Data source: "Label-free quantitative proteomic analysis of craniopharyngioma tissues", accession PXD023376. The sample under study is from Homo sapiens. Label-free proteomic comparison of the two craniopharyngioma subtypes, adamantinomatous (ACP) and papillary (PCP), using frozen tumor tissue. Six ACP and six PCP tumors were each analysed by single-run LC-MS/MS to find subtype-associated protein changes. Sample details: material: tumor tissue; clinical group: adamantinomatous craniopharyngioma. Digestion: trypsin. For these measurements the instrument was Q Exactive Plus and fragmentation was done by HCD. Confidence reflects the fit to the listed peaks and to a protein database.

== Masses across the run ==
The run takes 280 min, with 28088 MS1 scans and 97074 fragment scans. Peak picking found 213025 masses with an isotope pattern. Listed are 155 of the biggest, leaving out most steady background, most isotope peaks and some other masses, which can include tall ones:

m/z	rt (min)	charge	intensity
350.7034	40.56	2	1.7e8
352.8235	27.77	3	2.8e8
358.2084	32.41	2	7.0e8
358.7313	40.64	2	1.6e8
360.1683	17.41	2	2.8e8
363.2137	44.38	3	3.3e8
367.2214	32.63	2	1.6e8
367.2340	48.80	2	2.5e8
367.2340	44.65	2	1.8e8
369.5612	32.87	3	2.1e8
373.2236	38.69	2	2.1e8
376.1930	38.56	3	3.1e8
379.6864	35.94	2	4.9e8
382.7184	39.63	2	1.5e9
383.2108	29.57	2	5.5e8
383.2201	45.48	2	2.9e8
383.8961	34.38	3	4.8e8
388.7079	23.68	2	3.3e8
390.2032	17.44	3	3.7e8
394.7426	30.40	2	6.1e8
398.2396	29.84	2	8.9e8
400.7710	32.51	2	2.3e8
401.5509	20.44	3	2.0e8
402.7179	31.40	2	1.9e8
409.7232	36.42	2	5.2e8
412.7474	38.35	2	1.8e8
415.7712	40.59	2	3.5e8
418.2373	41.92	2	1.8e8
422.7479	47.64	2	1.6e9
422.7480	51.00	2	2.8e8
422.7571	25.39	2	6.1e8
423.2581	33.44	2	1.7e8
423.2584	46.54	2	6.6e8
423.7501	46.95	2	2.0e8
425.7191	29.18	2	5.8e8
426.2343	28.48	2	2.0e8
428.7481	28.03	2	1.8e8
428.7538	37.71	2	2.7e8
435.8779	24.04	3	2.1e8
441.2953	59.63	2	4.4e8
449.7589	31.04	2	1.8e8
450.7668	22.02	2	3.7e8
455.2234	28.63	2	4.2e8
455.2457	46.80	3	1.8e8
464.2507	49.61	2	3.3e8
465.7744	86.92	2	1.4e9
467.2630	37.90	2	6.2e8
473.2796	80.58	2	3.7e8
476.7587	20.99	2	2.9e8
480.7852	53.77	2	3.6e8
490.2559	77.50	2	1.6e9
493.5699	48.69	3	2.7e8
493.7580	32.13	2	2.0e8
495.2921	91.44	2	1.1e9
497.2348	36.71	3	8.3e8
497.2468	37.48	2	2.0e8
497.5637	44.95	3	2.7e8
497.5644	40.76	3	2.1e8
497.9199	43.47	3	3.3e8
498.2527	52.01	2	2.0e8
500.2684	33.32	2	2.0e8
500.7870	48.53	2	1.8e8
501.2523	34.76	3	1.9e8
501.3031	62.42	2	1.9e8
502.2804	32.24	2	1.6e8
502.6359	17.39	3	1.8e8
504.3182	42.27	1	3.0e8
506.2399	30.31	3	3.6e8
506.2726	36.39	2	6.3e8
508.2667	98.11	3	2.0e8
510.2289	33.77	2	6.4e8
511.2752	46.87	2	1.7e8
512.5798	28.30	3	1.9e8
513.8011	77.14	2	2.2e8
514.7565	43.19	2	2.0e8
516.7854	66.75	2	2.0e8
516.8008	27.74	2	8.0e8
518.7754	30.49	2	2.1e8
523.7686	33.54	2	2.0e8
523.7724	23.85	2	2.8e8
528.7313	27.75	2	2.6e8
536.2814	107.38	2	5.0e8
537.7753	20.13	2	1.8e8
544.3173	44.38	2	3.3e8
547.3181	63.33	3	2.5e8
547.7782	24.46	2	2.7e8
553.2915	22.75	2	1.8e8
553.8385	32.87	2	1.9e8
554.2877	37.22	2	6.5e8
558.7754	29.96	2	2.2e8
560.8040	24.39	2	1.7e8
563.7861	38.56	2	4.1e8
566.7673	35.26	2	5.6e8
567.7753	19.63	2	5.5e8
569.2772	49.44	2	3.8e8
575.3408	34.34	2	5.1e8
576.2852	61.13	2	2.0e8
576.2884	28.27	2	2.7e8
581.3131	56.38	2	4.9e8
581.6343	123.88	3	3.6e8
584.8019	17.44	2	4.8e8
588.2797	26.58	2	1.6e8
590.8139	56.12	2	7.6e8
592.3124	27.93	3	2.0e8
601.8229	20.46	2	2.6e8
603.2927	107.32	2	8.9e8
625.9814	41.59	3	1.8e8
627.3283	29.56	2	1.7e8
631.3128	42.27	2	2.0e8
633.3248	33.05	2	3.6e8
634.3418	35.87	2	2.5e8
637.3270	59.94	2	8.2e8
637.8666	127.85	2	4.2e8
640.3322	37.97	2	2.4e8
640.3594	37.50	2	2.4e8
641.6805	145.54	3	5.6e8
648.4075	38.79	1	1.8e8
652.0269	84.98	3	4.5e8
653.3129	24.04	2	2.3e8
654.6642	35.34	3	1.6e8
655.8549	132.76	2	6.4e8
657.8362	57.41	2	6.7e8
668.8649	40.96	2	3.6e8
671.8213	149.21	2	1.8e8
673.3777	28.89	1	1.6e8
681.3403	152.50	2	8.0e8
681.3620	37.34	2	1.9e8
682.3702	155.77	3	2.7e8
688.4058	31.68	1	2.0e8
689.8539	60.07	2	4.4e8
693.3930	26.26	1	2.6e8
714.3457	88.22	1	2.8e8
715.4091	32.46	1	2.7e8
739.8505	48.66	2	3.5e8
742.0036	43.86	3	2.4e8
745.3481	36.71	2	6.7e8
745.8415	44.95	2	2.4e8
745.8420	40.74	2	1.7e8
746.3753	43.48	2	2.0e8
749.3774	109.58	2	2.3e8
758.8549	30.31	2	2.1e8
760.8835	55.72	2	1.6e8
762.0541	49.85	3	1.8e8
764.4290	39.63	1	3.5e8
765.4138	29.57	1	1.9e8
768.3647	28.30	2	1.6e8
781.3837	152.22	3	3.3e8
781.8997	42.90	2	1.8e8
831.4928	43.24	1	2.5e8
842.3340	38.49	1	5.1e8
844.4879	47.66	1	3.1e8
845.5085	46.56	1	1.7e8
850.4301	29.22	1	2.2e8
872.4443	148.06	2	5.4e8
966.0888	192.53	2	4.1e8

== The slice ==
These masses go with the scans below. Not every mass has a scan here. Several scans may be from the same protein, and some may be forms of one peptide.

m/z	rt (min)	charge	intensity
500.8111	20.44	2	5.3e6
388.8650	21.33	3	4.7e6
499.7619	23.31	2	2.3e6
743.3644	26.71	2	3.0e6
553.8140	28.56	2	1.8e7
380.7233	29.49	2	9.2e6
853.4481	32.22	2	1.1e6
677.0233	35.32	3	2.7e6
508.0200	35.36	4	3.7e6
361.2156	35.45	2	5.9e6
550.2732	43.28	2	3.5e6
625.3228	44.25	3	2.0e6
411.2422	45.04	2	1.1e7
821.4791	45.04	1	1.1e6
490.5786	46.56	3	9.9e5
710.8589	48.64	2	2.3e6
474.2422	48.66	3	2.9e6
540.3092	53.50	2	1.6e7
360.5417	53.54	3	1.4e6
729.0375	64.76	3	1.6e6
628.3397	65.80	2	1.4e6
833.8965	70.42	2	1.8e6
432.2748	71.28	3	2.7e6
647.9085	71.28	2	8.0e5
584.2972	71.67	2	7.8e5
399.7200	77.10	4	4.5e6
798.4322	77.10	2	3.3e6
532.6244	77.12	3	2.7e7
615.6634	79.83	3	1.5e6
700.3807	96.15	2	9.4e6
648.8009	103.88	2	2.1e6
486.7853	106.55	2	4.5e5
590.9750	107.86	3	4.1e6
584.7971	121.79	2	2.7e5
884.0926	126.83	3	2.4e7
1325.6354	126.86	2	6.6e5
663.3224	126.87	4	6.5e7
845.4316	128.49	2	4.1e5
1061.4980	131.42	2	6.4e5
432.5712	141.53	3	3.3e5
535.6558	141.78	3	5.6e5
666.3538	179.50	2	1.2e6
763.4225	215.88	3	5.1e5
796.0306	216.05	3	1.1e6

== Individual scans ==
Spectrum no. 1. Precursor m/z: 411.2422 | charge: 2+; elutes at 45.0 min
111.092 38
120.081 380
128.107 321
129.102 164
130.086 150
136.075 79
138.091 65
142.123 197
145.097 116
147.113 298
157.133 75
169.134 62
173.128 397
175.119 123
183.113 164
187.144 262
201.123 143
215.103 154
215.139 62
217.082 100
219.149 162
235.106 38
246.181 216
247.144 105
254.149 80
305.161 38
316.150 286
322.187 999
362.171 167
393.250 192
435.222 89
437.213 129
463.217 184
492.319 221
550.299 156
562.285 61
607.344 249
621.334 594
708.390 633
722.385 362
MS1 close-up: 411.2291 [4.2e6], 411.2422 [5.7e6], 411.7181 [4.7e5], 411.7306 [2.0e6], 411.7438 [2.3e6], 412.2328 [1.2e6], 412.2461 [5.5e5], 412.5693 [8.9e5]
Sequence: ITDVFVK (confident)
Ion assignments: imm F 120.081; y1-H2O 129.102; y1-NH3 130.086; y1 147.113; a2 187.144; b2 215.139; y2 246.181; int(TDV) 316.150; int(DVF) 362.171; y3 393.250; int(TDVF) 463.217; y4 492.319; y5 607.344; y6 708.390
Further peaks fit a co-eluting peptide: VTAIDFR, charge 2, m/z 411.23; its peaks: y1 175.119; b2 201.123; y2 322.187; y3 437.213; y4 550.299; y5 621.334; y6 722.385

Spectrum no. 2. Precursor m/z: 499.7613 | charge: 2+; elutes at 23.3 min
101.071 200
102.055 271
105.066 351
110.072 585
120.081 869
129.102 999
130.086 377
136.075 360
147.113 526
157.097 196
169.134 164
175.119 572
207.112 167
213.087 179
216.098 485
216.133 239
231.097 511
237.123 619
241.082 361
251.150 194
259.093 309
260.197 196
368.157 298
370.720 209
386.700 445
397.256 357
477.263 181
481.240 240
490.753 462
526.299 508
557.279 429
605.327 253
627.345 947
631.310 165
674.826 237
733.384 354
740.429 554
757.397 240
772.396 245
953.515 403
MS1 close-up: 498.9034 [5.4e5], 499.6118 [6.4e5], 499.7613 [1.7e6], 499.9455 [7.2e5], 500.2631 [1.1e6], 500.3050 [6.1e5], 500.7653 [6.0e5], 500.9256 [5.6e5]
Sequence: EELTEHIK (confident)
Ion assignments: a1 102.055; imm H 110.072; y1-H2O 129.102; y1-NH3 130.086; y1 147.113; a2 231.097; b2-H2O 241.082; int(HI) 251.150; b2 259.093; y2 260.197; int(TEH) 368.157; y6^2 370.720; y3 397.256; int(LTEH) 481.240; p-H2O^2 490.753; y4 526.299; y5 627.345; y6 740.429

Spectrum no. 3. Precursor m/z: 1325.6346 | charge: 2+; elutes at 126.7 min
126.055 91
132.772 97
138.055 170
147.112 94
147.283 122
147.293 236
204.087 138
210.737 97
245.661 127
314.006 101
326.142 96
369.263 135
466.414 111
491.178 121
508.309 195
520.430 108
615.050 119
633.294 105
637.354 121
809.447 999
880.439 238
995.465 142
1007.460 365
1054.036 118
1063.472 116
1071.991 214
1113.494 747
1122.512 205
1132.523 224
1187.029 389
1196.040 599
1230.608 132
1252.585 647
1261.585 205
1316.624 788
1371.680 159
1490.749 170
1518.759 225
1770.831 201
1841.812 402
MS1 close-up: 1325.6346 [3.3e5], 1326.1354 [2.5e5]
Sequence: LVRPEVDVMC(cam)TAFHDNEETFLK (confident)
Ion assignments: y1 147.112; b3 369.263; y4 508.309; y5 637.354; b7 809.447; y7 880.439; y8 995.465; b17^2 1007.460; b18-NH3^2 1063.472; b18^2 1071.991; b19-H2O^2 1113.494; b19^2 1122.512; y9 1132.523; b20-H2O^2 1187.029; b20^2 1196.040; b21^2 1252.585; y10-H2O 1261.585; p-H2O^2 1316.624; b12 1371.680; a13 1490.749; b13 1518.759; b15 1770.831; y15 1841.812

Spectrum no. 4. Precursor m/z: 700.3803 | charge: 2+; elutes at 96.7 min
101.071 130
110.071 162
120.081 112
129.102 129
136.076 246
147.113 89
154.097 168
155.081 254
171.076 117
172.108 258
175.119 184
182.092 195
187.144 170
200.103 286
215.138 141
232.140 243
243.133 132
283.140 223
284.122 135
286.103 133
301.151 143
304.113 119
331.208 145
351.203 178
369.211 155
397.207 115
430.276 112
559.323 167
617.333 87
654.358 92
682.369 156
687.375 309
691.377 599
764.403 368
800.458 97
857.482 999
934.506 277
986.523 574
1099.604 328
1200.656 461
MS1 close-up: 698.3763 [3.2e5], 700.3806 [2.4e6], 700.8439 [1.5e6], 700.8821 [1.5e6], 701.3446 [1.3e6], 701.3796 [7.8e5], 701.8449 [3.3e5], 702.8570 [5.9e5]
Sequence: QATLEGLQEVVGR (confident)
Ion assignments: a1 101.071; a2 172.108; y1 175.119; b2-H2O 182.092; int(TL-CO) 187.144; b2 200.103; int(TL) 215.138; y2 232.140; int(LE) 243.133; b3-H2O 283.140; b3-NH3 284.122; b3 301.151; y3 331.208; b4-NH3 397.207; y4 430.276; y5 559.323; y6 687.375; p-H2O^2 691.377; y7 800.458; y8 857.482; y9 986.523; y10 1099.604; y11 1200.656
Further peaks fit a co-eluting peptide: STDYGIFQINSR, charge 2, m/z 700.84; its peaks: b3 304.113; y5 617.333; y6 764.403; y8 934.506

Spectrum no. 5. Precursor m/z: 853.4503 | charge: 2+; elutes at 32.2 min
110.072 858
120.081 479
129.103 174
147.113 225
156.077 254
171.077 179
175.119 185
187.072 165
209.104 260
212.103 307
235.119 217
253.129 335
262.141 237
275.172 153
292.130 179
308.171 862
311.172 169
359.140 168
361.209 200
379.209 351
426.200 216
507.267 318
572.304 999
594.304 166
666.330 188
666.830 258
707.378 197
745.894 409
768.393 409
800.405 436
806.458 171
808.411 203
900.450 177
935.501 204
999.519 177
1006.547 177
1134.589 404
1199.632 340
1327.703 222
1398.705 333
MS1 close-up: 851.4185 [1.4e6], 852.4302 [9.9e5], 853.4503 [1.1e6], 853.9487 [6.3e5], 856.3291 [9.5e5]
Sequence: VAHAQSLVEAQPNVDK (confident)
Ion assignments: imm H 110.072; y1-H2O 129.103; y1 147.113; int(AH) 209.104; int(PN) 212.103; y2 262.141; b3 308.171; int(PNV) 311.172; y3 361.209; b4 379.209; int(EAQP) 426.200; b5 507.267; y5 572.304; b6 594.304; b7 707.378; y14^2 768.393; b8 806.458; y8 900.450; b9 935.501; y9 999.519; b10 1006.547; b11 1134.589; y11 1199.632; y12 1327.703; y13 1398.705

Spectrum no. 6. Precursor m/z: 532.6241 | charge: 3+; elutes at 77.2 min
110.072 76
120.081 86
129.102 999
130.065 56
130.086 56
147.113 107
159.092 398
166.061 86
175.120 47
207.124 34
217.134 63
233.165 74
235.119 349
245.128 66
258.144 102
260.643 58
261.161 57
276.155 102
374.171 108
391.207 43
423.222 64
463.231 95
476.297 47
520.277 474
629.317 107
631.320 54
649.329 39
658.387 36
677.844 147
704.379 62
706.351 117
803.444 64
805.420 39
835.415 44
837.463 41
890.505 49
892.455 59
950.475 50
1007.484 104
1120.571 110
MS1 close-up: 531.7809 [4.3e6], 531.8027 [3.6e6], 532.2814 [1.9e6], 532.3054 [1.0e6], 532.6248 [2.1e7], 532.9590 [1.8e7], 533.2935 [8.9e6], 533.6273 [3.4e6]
Sequence: IKPHIDSVWPFEK (confident)
Ion assignments: imm H 110.072; imm F 120.081; y1-H2O 129.102; y1-NH3 130.086; y1 147.113; imm W 159.092; int(PH-CO) 207.124; int(PF-CO) 217.134; int(PH) 235.119; int(PF) 245.128; y2-H2O 258.144; y4^2 260.643; y2 276.155; int(PFE) 374.171; y3 423.222; int(PHID) 463.231; b4 476.297; y4 520.277; y10^2 629.317; int(PHIDSV) 649.329; y11^2 677.844; y5 706.351; y6 805.420; b8 890.505; y7 892.455; y8 1007.484; y9 1120.571

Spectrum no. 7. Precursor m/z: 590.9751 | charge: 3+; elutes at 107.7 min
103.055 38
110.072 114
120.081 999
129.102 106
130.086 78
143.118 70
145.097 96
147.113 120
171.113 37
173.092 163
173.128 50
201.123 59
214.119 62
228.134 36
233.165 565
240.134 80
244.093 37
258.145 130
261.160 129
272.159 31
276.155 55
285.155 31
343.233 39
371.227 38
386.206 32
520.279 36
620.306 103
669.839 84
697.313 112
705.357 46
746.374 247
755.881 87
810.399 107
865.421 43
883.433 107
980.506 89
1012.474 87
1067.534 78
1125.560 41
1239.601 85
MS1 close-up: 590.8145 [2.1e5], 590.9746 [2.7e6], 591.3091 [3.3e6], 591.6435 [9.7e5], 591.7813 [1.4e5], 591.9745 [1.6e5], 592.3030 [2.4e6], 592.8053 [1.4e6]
Sequence: FLTAVNLEHPEMLEK (confident)
Ion assignments: imm H 110.072; imm F 120.081; y1-H2O 129.102; y1-NH3 130.086; int(AV-CO) 143.118; int(TA-CO) 145.097; y1 147.113; int(AV) 171.113; int(TA) 173.092; int(VN) 214.119; int(NL) 228.134; a2 233.165; y2-H2O 258.145; b2 261.160; int(TAV) 272.159; y2 276.155; int(AVN) 285.155; y3-H2O 371.227; y4 520.279; y10^2 620.306; y11^2 669.839; y12^2 705.357; y6 746.374; y13^2 755.881; y7-H2O 865.421; y7 883.433; y8 1012.474; y9 1125.560; y10 1239.601

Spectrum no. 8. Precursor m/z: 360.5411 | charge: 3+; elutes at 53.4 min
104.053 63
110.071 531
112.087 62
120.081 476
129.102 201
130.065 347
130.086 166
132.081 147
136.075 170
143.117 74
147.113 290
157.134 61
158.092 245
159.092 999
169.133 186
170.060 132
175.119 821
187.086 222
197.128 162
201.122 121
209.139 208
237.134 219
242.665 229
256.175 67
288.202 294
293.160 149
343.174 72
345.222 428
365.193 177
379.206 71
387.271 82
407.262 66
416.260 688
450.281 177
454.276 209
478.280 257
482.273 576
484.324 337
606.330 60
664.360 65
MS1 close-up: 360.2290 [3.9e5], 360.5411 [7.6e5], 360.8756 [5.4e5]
Sequence: HVAGLWAGLR (confident)
Ion assignments: imm H 110.071; imm R-NH3 112.087; y1-NH3 158.092; imm W 159.092; y1 175.119; a2 209.139; b2 237.134; y2 288.202; y5-NH3^2 293.160; y3 345.222; b4 365.193; y4 416.260; a5 450.281; b5 478.280; b6 664.360

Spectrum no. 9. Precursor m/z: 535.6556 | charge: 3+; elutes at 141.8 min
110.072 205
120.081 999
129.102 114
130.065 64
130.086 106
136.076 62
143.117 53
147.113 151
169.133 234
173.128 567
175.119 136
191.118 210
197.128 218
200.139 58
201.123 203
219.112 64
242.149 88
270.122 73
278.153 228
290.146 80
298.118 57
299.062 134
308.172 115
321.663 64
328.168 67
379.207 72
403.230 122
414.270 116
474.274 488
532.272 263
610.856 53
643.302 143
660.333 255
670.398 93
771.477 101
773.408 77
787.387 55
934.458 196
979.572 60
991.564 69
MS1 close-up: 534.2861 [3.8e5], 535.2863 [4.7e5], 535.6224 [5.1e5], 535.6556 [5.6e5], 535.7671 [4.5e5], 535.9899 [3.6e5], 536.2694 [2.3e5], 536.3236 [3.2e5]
Sequence: SLALAGIHAPFLPAVK (probable)
Ion assignments: imm H 110.072; imm F 120.081; y1-H2O 129.102; y1-NH3 130.086; y1 147.113; a2 173.128; b2 201.123; int(LAG) 242.149; int(GIH) 308.172; int(AGIH) 379.207; y4 414.270; y12^2 610.856; y7 771.477; y9 979.572

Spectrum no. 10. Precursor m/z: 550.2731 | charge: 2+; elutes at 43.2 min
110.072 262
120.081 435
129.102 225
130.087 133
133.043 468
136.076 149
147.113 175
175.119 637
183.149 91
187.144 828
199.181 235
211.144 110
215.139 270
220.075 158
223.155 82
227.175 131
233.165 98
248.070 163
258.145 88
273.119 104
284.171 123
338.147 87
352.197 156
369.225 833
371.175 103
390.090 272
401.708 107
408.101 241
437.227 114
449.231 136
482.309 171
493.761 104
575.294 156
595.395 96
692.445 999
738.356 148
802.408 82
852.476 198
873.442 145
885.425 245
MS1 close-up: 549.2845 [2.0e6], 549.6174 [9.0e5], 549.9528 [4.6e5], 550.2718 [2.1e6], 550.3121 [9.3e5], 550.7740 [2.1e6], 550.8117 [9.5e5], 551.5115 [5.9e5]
Sequence: C(cam)SC(cam)PLLPPR (confident)
Ion assignments: a1 133.043; y1 175.119; int(PL-CO) 183.149; int(LL-CO) 199.181; int(PL) 211.144; a2 220.075; int(LL) 227.175; b2 248.070; y3-NH3 352.197; y3 369.225; int(C(cam)PL) 371.175; b3-H2O 390.090; b3 408.101; y4 482.309; y5 595.395; y6 692.445; y7 852.476

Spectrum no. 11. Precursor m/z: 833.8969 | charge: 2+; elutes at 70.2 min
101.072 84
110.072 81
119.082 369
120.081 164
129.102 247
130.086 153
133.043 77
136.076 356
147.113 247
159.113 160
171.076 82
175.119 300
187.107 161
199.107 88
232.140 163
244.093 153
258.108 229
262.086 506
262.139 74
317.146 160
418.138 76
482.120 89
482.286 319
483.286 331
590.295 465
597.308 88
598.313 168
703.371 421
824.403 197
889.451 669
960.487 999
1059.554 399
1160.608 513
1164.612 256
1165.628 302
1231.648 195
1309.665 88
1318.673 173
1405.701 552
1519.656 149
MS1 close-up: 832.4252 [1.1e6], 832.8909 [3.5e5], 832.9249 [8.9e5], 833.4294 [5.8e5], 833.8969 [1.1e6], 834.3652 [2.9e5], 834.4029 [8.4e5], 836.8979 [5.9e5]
Sequence: TC(cam)SSATVAWLGTQER (confident)
Ion assignments: imm Q 101.072; imm C(cam) 133.043; y1 175.119; int(QE) 258.108; b2 262.086; b4-H2O 418.138; y5 590.295; y6 703.371; y7 889.451; y8 960.487; y9 1059.554; y10 1160.608; y11 1231.648; y12 1318.673; y13 1405.701

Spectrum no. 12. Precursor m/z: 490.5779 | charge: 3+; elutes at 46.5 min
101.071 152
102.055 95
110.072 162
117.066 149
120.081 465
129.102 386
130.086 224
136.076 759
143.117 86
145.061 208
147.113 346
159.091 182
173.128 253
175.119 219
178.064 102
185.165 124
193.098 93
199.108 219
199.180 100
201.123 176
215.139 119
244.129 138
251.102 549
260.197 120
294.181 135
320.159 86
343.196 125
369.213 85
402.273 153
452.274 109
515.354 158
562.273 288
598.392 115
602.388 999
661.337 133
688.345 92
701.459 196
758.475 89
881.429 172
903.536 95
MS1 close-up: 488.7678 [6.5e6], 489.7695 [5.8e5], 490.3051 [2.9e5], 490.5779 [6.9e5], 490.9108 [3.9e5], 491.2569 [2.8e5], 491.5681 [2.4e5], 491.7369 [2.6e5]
Sequence: DYC(cam)QPHAPGALLK (probable)
Ion assignments: imm Q 101.071; imm H 110.072; y1-H2O 129.102; y1-NH3 130.086; imm Y 136.076; y1 147.113; a2 251.102; y2 260.197; y9^2 452.274; y6 598.392; y9 903.536

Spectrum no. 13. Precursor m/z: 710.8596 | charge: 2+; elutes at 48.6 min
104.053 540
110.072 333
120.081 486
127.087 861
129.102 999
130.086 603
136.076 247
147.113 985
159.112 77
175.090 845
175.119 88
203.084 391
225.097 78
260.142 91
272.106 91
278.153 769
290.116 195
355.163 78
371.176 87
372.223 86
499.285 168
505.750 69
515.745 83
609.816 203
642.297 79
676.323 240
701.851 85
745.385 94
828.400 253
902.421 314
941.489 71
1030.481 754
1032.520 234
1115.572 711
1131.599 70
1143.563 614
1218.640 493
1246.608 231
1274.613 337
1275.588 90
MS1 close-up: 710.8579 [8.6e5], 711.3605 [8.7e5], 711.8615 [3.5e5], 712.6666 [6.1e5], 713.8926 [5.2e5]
Sequence: AMSVMRPEQIMK (confident)
Ion assignments: imm M 104.053; y1-H2O 129.102; y1-NH3 130.086; y1 147.113; a2 175.090; b2 203.084; y2-H2O 260.142; b3-H2O 272.106; y2 278.153; b3 290.116; int(PEQ) 355.163; b4-H2O 371.176; b9^2 515.745; y10^2 609.816; b6 676.323; p-H2O^2 701.851; y6 745.385; b8 902.421; b9 1030.481; y8 1032.520; a10 1115.572; y9 1131.599; b10 1143.563; y10 1218.640; a11 1246.608; b11 1274.613

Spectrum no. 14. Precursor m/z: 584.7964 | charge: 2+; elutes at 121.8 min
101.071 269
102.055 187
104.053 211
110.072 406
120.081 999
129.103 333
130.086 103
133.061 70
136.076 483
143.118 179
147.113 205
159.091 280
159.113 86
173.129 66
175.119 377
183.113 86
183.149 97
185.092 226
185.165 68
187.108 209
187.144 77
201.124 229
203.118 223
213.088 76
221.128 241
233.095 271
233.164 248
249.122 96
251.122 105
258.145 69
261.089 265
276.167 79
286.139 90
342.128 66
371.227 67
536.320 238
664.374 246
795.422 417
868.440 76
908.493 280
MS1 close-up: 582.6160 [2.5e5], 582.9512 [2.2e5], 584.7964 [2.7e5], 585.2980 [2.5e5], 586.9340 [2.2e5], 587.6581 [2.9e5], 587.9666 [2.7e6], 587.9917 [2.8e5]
Sequence: EMIMQFITR (confident)
Ion assignments: imm Q 101.071; a1 102.055; imm M 104.053; imm F 120.081; y1 175.119; a2 233.095; b2 261.089; y2 276.167; y4 536.320; y5 664.374; y6 795.422; y7 908.493

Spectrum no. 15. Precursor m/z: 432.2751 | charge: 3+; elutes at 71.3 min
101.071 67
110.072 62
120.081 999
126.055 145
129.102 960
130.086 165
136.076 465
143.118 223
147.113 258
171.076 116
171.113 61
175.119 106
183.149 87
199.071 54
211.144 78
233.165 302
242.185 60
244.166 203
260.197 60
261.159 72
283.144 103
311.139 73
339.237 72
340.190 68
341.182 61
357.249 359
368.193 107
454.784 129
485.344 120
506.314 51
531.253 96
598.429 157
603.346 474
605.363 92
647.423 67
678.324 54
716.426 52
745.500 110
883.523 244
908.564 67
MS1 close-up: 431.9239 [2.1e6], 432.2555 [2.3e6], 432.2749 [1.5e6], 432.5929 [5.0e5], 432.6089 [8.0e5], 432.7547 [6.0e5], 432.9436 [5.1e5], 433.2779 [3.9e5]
Sequence: LGLKPLEVNAIK (probable)
Ion assignments: y1-H2O 129.102; y1-NH3 130.086; a2 143.118; y1 147.113; b2 171.113; y2-H2O 242.185; y2 260.197; y9^2 506.314; y8 883.523

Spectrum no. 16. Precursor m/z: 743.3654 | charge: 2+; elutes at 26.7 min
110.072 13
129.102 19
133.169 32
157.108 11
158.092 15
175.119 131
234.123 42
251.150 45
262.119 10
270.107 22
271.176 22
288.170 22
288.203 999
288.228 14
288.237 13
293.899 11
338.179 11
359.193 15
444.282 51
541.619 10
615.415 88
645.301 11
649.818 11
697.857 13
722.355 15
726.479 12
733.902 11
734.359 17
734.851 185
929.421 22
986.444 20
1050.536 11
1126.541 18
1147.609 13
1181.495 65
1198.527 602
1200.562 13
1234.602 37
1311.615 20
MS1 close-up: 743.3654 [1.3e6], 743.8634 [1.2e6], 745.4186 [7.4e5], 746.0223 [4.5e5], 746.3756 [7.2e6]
Sequence: REQNQC(cam)LGPDIR (probable)
Ion assignments: y1-H2O 157.108; y1-NH3 158.092; y1 175.119; int(GPD) 270.107; y2-NH3 271.176; y2 288.203; p-H2O^2 734.359; p-NH3^2 734.851; b7 929.421; b8 986.444; b10-NH3 1181.495; b10 1198.527; y10 1200.562; b11 1311.615

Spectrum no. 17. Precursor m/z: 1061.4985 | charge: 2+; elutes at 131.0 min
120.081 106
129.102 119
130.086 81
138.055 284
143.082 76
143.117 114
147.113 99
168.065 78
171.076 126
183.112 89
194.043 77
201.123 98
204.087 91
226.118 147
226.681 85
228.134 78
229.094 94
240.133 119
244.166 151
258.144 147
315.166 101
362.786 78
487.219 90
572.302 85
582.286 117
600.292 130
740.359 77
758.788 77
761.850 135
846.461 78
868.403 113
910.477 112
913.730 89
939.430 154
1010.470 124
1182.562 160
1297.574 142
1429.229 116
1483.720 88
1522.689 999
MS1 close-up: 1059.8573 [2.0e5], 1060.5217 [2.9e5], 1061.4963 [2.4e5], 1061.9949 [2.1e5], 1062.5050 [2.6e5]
Sequence: LSGLGGDPGADATAAYQELC(cam)R (probable)
Ion assignments: int(AA) 143.082; b2-H2O 183.112; b2 201.123; int(PGA) 226.118; int(GLG) 228.134; b3-H2O 240.133; b3 258.144; int(SGLG) 315.166; a7 572.302; b7-H2O 582.286; b7 600.292; y14^2 761.850; y6 868.403; y7 939.430; y8 1010.470; y10 1182.562; y11 1297.574; y14 1522.689

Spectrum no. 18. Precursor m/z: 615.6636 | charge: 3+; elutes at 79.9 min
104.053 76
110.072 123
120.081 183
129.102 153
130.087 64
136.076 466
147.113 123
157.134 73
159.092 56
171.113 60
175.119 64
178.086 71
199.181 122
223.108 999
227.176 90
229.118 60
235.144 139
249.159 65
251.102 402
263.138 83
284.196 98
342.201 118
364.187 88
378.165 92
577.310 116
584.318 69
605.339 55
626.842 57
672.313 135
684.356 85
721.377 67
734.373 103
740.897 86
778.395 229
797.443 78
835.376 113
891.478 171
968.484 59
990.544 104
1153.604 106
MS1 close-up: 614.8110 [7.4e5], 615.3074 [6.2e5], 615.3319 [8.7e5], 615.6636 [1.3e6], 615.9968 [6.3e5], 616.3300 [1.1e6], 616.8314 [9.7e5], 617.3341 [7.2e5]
Sequence: SYLLDVYVIGHGGHSVK isolated at M+1 (confident)
Ion assignments: imm H 110.072; y1-H2O 129.102; y1-NH3 130.087; imm Y 136.076; y1 147.113; int(IG) 171.113; int(LL-CO) 199.181; a2 223.108; int(LL) 227.176; int(LD) 229.118; int(VY-CO) 235.144; b2 251.102; int(VY) 263.138; int(LLD) 342.201; b3 364.187; int(DVY) 378.165; y11^2 577.310; y6 584.318; y12^2 626.842; y13^2 684.356; y7 721.377; y14^2 740.897; y8 778.395; y15^2 797.443; y9 891.478; y10 990.544; y11 1153.604

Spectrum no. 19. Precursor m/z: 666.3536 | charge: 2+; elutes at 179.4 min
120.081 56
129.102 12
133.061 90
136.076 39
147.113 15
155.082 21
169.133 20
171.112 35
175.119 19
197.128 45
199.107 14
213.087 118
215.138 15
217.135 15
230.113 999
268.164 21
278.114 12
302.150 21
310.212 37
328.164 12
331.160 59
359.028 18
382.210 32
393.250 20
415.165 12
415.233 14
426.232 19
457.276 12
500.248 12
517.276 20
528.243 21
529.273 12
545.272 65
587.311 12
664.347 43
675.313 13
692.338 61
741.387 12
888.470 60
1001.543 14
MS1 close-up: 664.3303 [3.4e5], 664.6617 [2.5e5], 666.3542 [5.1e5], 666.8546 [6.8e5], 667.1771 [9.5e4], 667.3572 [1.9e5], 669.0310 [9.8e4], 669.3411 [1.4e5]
Sequence: FPGINYPVLTPN (confident)
Ion assignments: imm F 120.081; y1 133.061; imm Y 136.076; int(PG) 155.082; int(PV-CO) 169.133; int(GI) 171.112; int(PV) 197.128; int(TP) 199.107; y2-NH3 213.087; int(LT) 215.138; a2 217.135; y2 230.113; int(PGI) 268.164; int(NY) 278.114; b3 302.150; int(PVL) 310.212; y3 331.160; int(PGIN) 382.210; b4 415.233; y4-H2O 426.232; b5 529.273; int(PGINY) 545.272; a6 664.347; b6-NH3 675.313; b6 692.338; b9 1001.543

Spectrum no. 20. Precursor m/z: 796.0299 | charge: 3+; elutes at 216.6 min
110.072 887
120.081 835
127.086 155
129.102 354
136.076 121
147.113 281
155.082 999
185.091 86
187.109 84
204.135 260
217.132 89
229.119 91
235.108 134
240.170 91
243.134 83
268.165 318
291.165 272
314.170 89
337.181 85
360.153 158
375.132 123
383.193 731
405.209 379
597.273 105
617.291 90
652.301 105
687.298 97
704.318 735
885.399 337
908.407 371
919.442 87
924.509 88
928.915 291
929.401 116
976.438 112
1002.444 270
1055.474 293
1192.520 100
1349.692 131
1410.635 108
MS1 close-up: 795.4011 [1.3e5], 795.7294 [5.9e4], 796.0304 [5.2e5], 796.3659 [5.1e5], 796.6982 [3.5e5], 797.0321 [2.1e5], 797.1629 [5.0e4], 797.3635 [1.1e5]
Sequence: PGLDFSPFDFAHFGFPSDNSGK (confident)
Ion assignments: imm H 110.072; imm F 120.081; a2 127.086; y1-H2O 129.102; y1 147.113; b2 155.082; int(SP) 185.091; y2-NH3 187.109; y2 204.135; int(LD) 229.119; int(FS) 235.108; a3 240.170; b3 268.165; y3 291.165; int(PFD) 360.153; b4 383.193; y4 405.209; b6 617.291; y7-NH3 687.298; y7 704.318; y16^2 885.399; y9 908.407; y17^2 928.915; b9 976.438; y18^2 1002.444; y10 1055.474; y11 1192.520; y13 1410.635

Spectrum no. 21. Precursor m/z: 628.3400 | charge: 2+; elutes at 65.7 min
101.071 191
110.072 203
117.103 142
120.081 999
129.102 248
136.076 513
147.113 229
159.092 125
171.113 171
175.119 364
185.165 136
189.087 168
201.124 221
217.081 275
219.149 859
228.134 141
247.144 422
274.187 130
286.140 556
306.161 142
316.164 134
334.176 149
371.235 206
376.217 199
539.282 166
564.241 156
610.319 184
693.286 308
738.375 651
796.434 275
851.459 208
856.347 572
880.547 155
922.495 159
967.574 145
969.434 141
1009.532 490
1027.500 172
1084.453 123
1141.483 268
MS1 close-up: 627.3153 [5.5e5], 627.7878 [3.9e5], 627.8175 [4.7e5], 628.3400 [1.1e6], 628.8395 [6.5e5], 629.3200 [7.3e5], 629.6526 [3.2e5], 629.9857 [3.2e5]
Sequence: VFSALGAAYGTAK (confident)
Ion assignments: imm F 120.081; y1-H2O 129.102; imm Y 136.076; y1 147.113; int(LG) 171.113; y2-NH3 201.124; a2 219.149; b2 247.144; b3-H2O 316.164; b3 334.176; y4 376.217; y5 539.282; y6 610.319; y8 738.375; y9 851.459; y10 922.495; y11 1009.532

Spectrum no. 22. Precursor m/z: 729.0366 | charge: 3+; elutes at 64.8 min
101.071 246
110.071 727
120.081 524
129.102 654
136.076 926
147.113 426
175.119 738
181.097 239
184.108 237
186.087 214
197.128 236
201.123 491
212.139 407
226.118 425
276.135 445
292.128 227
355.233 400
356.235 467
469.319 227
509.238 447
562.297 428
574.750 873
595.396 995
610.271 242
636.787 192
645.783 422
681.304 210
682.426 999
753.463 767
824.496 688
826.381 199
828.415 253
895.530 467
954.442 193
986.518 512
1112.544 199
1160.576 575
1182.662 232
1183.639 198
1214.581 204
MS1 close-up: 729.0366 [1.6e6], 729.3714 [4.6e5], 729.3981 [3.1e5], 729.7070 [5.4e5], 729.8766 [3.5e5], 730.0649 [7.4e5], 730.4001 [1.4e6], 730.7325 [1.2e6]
Sequence: SDPQHPAASEGAAAAAASPPLLR (probable)
Ion assignments: imm Q 101.071; imm H 110.071; y1 175.119; int(PQ) 226.118; b12^2 574.750; y5 595.396; b13^2 610.271; b14-H2O^2 636.787; b14^2 645.783; b15^2 681.304; y6 682.426; y7 753.463; y8 824.496; y9 895.530

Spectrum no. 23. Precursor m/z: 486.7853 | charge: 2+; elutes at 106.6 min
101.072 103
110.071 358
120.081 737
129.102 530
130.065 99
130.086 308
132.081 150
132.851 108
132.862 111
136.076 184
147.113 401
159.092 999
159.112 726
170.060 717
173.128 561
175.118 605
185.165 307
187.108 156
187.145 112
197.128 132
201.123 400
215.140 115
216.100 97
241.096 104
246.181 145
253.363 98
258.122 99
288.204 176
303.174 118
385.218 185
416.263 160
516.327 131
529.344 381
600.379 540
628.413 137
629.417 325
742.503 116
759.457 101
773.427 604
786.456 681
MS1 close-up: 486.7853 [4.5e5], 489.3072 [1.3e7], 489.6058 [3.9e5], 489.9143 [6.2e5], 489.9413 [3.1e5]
Sequence: SVWALLQR (confident)
Ion assignments: imm Q 101.072; imm W 159.092; a2 159.112; y1 175.118; b2 187.108; y2 303.174; y6-NH3^2 385.218; y3 416.263; y4 529.344; y5 600.379; y6 786.456

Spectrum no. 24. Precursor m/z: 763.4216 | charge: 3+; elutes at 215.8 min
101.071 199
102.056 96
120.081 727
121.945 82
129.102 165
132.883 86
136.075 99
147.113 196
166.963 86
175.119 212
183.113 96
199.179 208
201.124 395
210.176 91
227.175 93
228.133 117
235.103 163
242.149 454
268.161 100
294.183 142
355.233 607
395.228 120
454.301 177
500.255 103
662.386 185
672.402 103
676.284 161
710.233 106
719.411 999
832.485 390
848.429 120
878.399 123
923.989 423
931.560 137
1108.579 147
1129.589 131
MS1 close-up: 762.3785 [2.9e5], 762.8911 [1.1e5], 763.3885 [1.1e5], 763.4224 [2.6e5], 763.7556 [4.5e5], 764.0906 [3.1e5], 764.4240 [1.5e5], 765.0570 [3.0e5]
Sequence: LLQVPSSAFADVEVLGPAVTFK (confident)
Ion assignments: imm Q 101.071; imm E 102.056; imm F 120.081; y1-H2O 129.102; y1 147.113; int(VT-H2O) 183.113; a2 199.179; int(VT) 201.124; b2 227.175; int(QV) 228.133; int(LQ) 242.149; y2 294.183; b3 355.233; y3 395.228; b4 454.301; y6 662.386; y7 719.411; y8 832.485; y9 931.560; b11 1129.589

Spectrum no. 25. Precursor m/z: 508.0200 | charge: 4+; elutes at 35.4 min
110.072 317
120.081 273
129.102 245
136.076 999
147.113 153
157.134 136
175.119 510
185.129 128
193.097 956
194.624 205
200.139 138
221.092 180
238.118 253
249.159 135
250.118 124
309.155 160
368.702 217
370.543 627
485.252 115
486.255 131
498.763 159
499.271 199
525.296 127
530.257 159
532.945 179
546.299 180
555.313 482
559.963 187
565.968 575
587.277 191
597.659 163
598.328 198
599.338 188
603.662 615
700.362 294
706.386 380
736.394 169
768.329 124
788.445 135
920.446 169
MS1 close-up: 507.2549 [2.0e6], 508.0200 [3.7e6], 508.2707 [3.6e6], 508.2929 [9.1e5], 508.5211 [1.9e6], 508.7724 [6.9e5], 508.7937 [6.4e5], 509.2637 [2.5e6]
Sequence: GYIVTDRDPLRPEEGRR (probable)
Ion assignments: imm Y 136.076; y1 175.119; a2 193.097; y3^2 194.624; b2 221.092; y9^3 370.543; y4-H2O 499.271; y13^3 532.945; y9^2 555.313; y14^3 565.968; y15^3 603.662; b8 920.446

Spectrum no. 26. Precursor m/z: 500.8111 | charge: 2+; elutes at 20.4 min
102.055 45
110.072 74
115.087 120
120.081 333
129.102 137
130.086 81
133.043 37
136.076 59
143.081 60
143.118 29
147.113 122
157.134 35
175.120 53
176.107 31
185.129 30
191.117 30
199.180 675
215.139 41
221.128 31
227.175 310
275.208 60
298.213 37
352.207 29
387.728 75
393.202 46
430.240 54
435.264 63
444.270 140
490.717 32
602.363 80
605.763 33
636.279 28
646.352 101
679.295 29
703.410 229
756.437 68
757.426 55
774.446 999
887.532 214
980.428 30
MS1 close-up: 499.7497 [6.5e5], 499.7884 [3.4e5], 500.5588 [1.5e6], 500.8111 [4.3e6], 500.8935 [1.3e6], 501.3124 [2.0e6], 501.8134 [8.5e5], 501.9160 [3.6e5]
Sequence: ILATTRPTK (confident)
Ion assignments: y1-H2O 129.102; y1-NH3 130.086; y1 147.113; int(LA-CO) 157.134; int(LA) 185.129; a2 199.180; b2 227.175; b3 298.213; y6^2 352.207; y7^2 387.728; int(ATTR) 430.240; y8-H2O^2 435.264; y8^2 444.270; y5 602.363; y6 703.410; y7-H2O 756.437; y7-NH3 757.426; y7 774.446; y8 887.532

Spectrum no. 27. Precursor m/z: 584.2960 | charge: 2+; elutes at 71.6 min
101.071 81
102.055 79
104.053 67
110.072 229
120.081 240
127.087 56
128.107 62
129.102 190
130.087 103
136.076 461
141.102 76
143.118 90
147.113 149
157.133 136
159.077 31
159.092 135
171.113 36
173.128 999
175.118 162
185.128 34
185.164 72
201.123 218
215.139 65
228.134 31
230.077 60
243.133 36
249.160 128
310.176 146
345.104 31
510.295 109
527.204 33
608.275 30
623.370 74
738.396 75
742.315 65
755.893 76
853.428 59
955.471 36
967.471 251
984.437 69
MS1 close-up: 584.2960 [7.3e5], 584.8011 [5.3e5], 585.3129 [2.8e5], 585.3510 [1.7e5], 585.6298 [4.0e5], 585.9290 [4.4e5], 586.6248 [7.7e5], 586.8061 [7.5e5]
Sequence: SLNDDISLYK (confident)
Ion assignments: y1-H2O 129.102; y1-NH3 130.087; imm Y 136.076; y1 147.113; a2 173.128; b2 201.123; int(LN) 228.134; int(ND) 230.077; y2 310.176; int(NDD) 345.104; y4 510.295; b5-H2O 527.204; y5 623.370; y6 738.396; y7 853.428; y8 967.471

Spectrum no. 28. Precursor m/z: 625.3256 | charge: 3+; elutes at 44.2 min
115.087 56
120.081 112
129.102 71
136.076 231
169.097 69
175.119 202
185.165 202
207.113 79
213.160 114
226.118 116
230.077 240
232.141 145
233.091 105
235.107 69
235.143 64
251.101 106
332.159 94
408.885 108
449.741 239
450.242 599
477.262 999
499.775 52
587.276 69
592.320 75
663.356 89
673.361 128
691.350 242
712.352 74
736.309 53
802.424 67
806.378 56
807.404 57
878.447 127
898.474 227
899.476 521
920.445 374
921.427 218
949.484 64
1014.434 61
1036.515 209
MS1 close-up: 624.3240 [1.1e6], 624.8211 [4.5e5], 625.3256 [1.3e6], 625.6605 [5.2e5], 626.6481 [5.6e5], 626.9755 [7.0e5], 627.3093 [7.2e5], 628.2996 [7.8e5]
Sequence: GYIVTDRDPLRPEEGR isolated at M+1 (likely)
Ion assignments: imm Y 136.076; y1 175.119; y2 232.141; y8^2 477.262; y5 587.276; y12-NH3^2 712.352; b8 920.445

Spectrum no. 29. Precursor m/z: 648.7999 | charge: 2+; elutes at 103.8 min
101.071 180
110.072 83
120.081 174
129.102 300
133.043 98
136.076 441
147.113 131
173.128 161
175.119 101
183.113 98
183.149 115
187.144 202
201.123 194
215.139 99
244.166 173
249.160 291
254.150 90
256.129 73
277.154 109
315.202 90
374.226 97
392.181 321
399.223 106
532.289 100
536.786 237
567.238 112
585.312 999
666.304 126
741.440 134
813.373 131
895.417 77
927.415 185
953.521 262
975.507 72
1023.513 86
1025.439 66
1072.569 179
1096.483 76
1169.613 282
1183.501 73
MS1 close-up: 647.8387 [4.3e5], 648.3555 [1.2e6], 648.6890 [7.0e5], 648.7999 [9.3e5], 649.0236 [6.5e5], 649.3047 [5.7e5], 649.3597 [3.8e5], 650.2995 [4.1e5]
Sequence: LSADDAFMMAPK (confident)
Ion assignments: imm F 120.081; y1-H2O 129.102; y1 147.113; a2 173.128; b2-H2O 183.113; b2 201.123; y2 244.166; b3-H2O 254.150; y3 315.202; y9 1025.439; y10 1096.483; y11 1183.501

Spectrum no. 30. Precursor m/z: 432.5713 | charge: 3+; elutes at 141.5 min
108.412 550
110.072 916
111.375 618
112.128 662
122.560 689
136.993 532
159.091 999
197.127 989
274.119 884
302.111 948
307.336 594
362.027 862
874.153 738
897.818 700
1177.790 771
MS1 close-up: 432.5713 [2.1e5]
Sequence: no peptide assigned

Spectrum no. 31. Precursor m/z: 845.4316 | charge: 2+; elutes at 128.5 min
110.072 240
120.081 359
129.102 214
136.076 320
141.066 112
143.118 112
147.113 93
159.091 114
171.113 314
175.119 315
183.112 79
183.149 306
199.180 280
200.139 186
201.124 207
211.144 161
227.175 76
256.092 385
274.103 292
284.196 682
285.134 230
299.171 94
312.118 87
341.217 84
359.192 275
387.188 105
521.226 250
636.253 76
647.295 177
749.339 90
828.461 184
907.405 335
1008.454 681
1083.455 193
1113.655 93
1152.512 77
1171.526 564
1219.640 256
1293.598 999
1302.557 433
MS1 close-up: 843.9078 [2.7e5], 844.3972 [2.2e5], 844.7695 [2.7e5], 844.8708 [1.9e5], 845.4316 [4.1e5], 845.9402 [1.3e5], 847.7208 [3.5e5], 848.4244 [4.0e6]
Sequence: GILIPLC(cam)ESGTC(cam)TLR (possible)
Ion assignments: a2 143.118; b2 171.113; y1 175.119; b3 284.196; y11^2 647.295; y9 1083.455; y11 1293.598
Further peaks fit a co-eluting peptide: GTDIMYTGTLDC(cam)WR, charge 2, m/z 844.87; its peaks: b3 274.103; b4 387.188; y3 521.226; y4 636.253; y5 749.339; y7 907.405; y8 1008.454; y9 1171.526; y10 1302.557

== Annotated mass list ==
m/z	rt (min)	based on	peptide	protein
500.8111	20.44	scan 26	ILATTRPTK	NDNF
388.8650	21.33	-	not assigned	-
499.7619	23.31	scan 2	EELTEHIK	MIA2 (or a close relative)
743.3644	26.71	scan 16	REQNQC(cam)LGPDIR	NDNF
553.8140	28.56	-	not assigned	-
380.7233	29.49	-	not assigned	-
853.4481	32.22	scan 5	VAHAQSLVEAQPNVDK	OGDH
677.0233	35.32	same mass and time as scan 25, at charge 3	GYIVTDRDPLRPEEGRR	PTPRN2
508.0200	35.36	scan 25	GYIVTDRDPLRPEEGRR	PTPRN2
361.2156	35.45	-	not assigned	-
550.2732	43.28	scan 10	C(cam)SC(cam)PLLPPR	EMILIN1
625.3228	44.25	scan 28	GYIVTDRDPLRPEEGR isolated at M+1 (uncertain)	PTPRN2, if the peptide is right
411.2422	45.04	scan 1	ITDVFVK	NDNF
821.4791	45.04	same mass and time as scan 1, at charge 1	ITDVFVK	NDNF
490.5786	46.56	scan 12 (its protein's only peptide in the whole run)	DYC(cam)QPHAPGALLK	FCSK (rests on one peptide)
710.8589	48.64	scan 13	AMSVMRPEQIMK	ATP6V0C
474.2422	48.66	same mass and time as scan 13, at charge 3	AMSVMRPEQIMK	ATP6V0C
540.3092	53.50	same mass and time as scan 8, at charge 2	HVAGLWAGLR	EMILIN1
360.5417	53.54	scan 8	HVAGLWAGLR	EMILIN1
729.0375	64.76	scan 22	SDPQHPAASEGAAAAAASPPLLR	VAT1
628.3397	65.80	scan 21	VFSALGAAYGTAK	ATP6V0C
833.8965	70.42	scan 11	TC(cam)SSATVAWLGTQER	NDNF
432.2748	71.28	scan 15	LGLKPLEVNAIK	SART1
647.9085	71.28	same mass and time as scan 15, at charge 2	LGLKPLEVNAIK	SART1
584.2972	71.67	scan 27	SLNDDISLYK	ATP6V0C
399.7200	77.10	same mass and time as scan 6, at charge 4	IKPHIDSVWPFEK	VAT1
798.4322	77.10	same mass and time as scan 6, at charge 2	IKPHIDSVWPFEK	VAT1
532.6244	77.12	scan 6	IKPHIDSVWPFEK	VAT1
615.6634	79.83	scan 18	SYLLDVYVIGHGGHSVK isolated at M+1	NDNF
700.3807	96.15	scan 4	QATLEGLQEVVGR	EMILIN1
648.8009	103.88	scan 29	LSADDAFMMAPK	NDNF
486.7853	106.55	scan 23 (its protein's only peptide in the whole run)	SVWALLQR	DIPK1B (rests on one peptide)
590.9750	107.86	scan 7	FLTAVNLEHPEMLEK	GSTK1
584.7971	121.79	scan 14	EMIMQFITR	DNM3
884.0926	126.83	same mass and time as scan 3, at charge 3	LVRPEVDVMC(cam)TAFHDNEETFLK	ALB
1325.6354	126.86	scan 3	LVRPEVDVMC(cam)TAFHDNEETFLK	ALB
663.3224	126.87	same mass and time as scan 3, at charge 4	LVRPEVDVMC(cam)TAFHDNEETFLK	ALB
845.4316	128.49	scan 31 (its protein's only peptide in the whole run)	GILIPLC(cam)ESGTC(cam)TLR (uncertain)	BYSL, if the peptide is right (rests on one peptide)
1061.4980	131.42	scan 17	LSGLGGDPGADATAAYQELC(cam)R	PTPRN2
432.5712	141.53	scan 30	not assigned	-
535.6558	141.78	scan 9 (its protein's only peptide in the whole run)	SLALAGIHAPFLPAVK	BAIAP3 (rests on one peptide)
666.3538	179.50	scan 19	FPGINYPVLTPN	HMGCL
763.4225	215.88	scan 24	LLQVPSSAFADVEVLGPAVTFK	PTPRN2
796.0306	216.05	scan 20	PGLDFSPFDFAHFGFPSDNSGK	NDNF

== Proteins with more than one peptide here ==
- Scans 1, 11, 16, 18, 20, 26 and 29: 7 peptides of Protein NDNF (NDNF, Q8TB73). These scans cover residues 231-264, 350-356, 433-441, 461-475, 496-507 and 540-556 of its 568 residues.
- Scans 4, 8 and 10: 3 peptides of EMILIN-1 (EMILIN1, Q9Y6C2). These scans cover residues 529-541, 602-610 and 754-763 of its 1016 residues.
- Scans 6 and 22: 2 peptides of Synaptic vesicle membrane protein VAT-1 homolog (VAT1, Q99536). These scans cover residues 27-49 and 354-366 of its 393 residues.
- Scans 13, 21 and 27: 3 peptides of V-type proton ATPase 16 kDa proteolipid subunit c (ATP6V0C, P27449). These scans cover residues 24-36, 43-54 and 79-88 of its 155 residues.
- Scans 17, 24 and 25: 3 peptides of Receptor-type tyrosine-protein phosphatase N2 (PTPRN2, Q92932). These scans cover residues 512-528, 536-557 and 651-671 of its 1015 residues. Scan 28 may belong here too.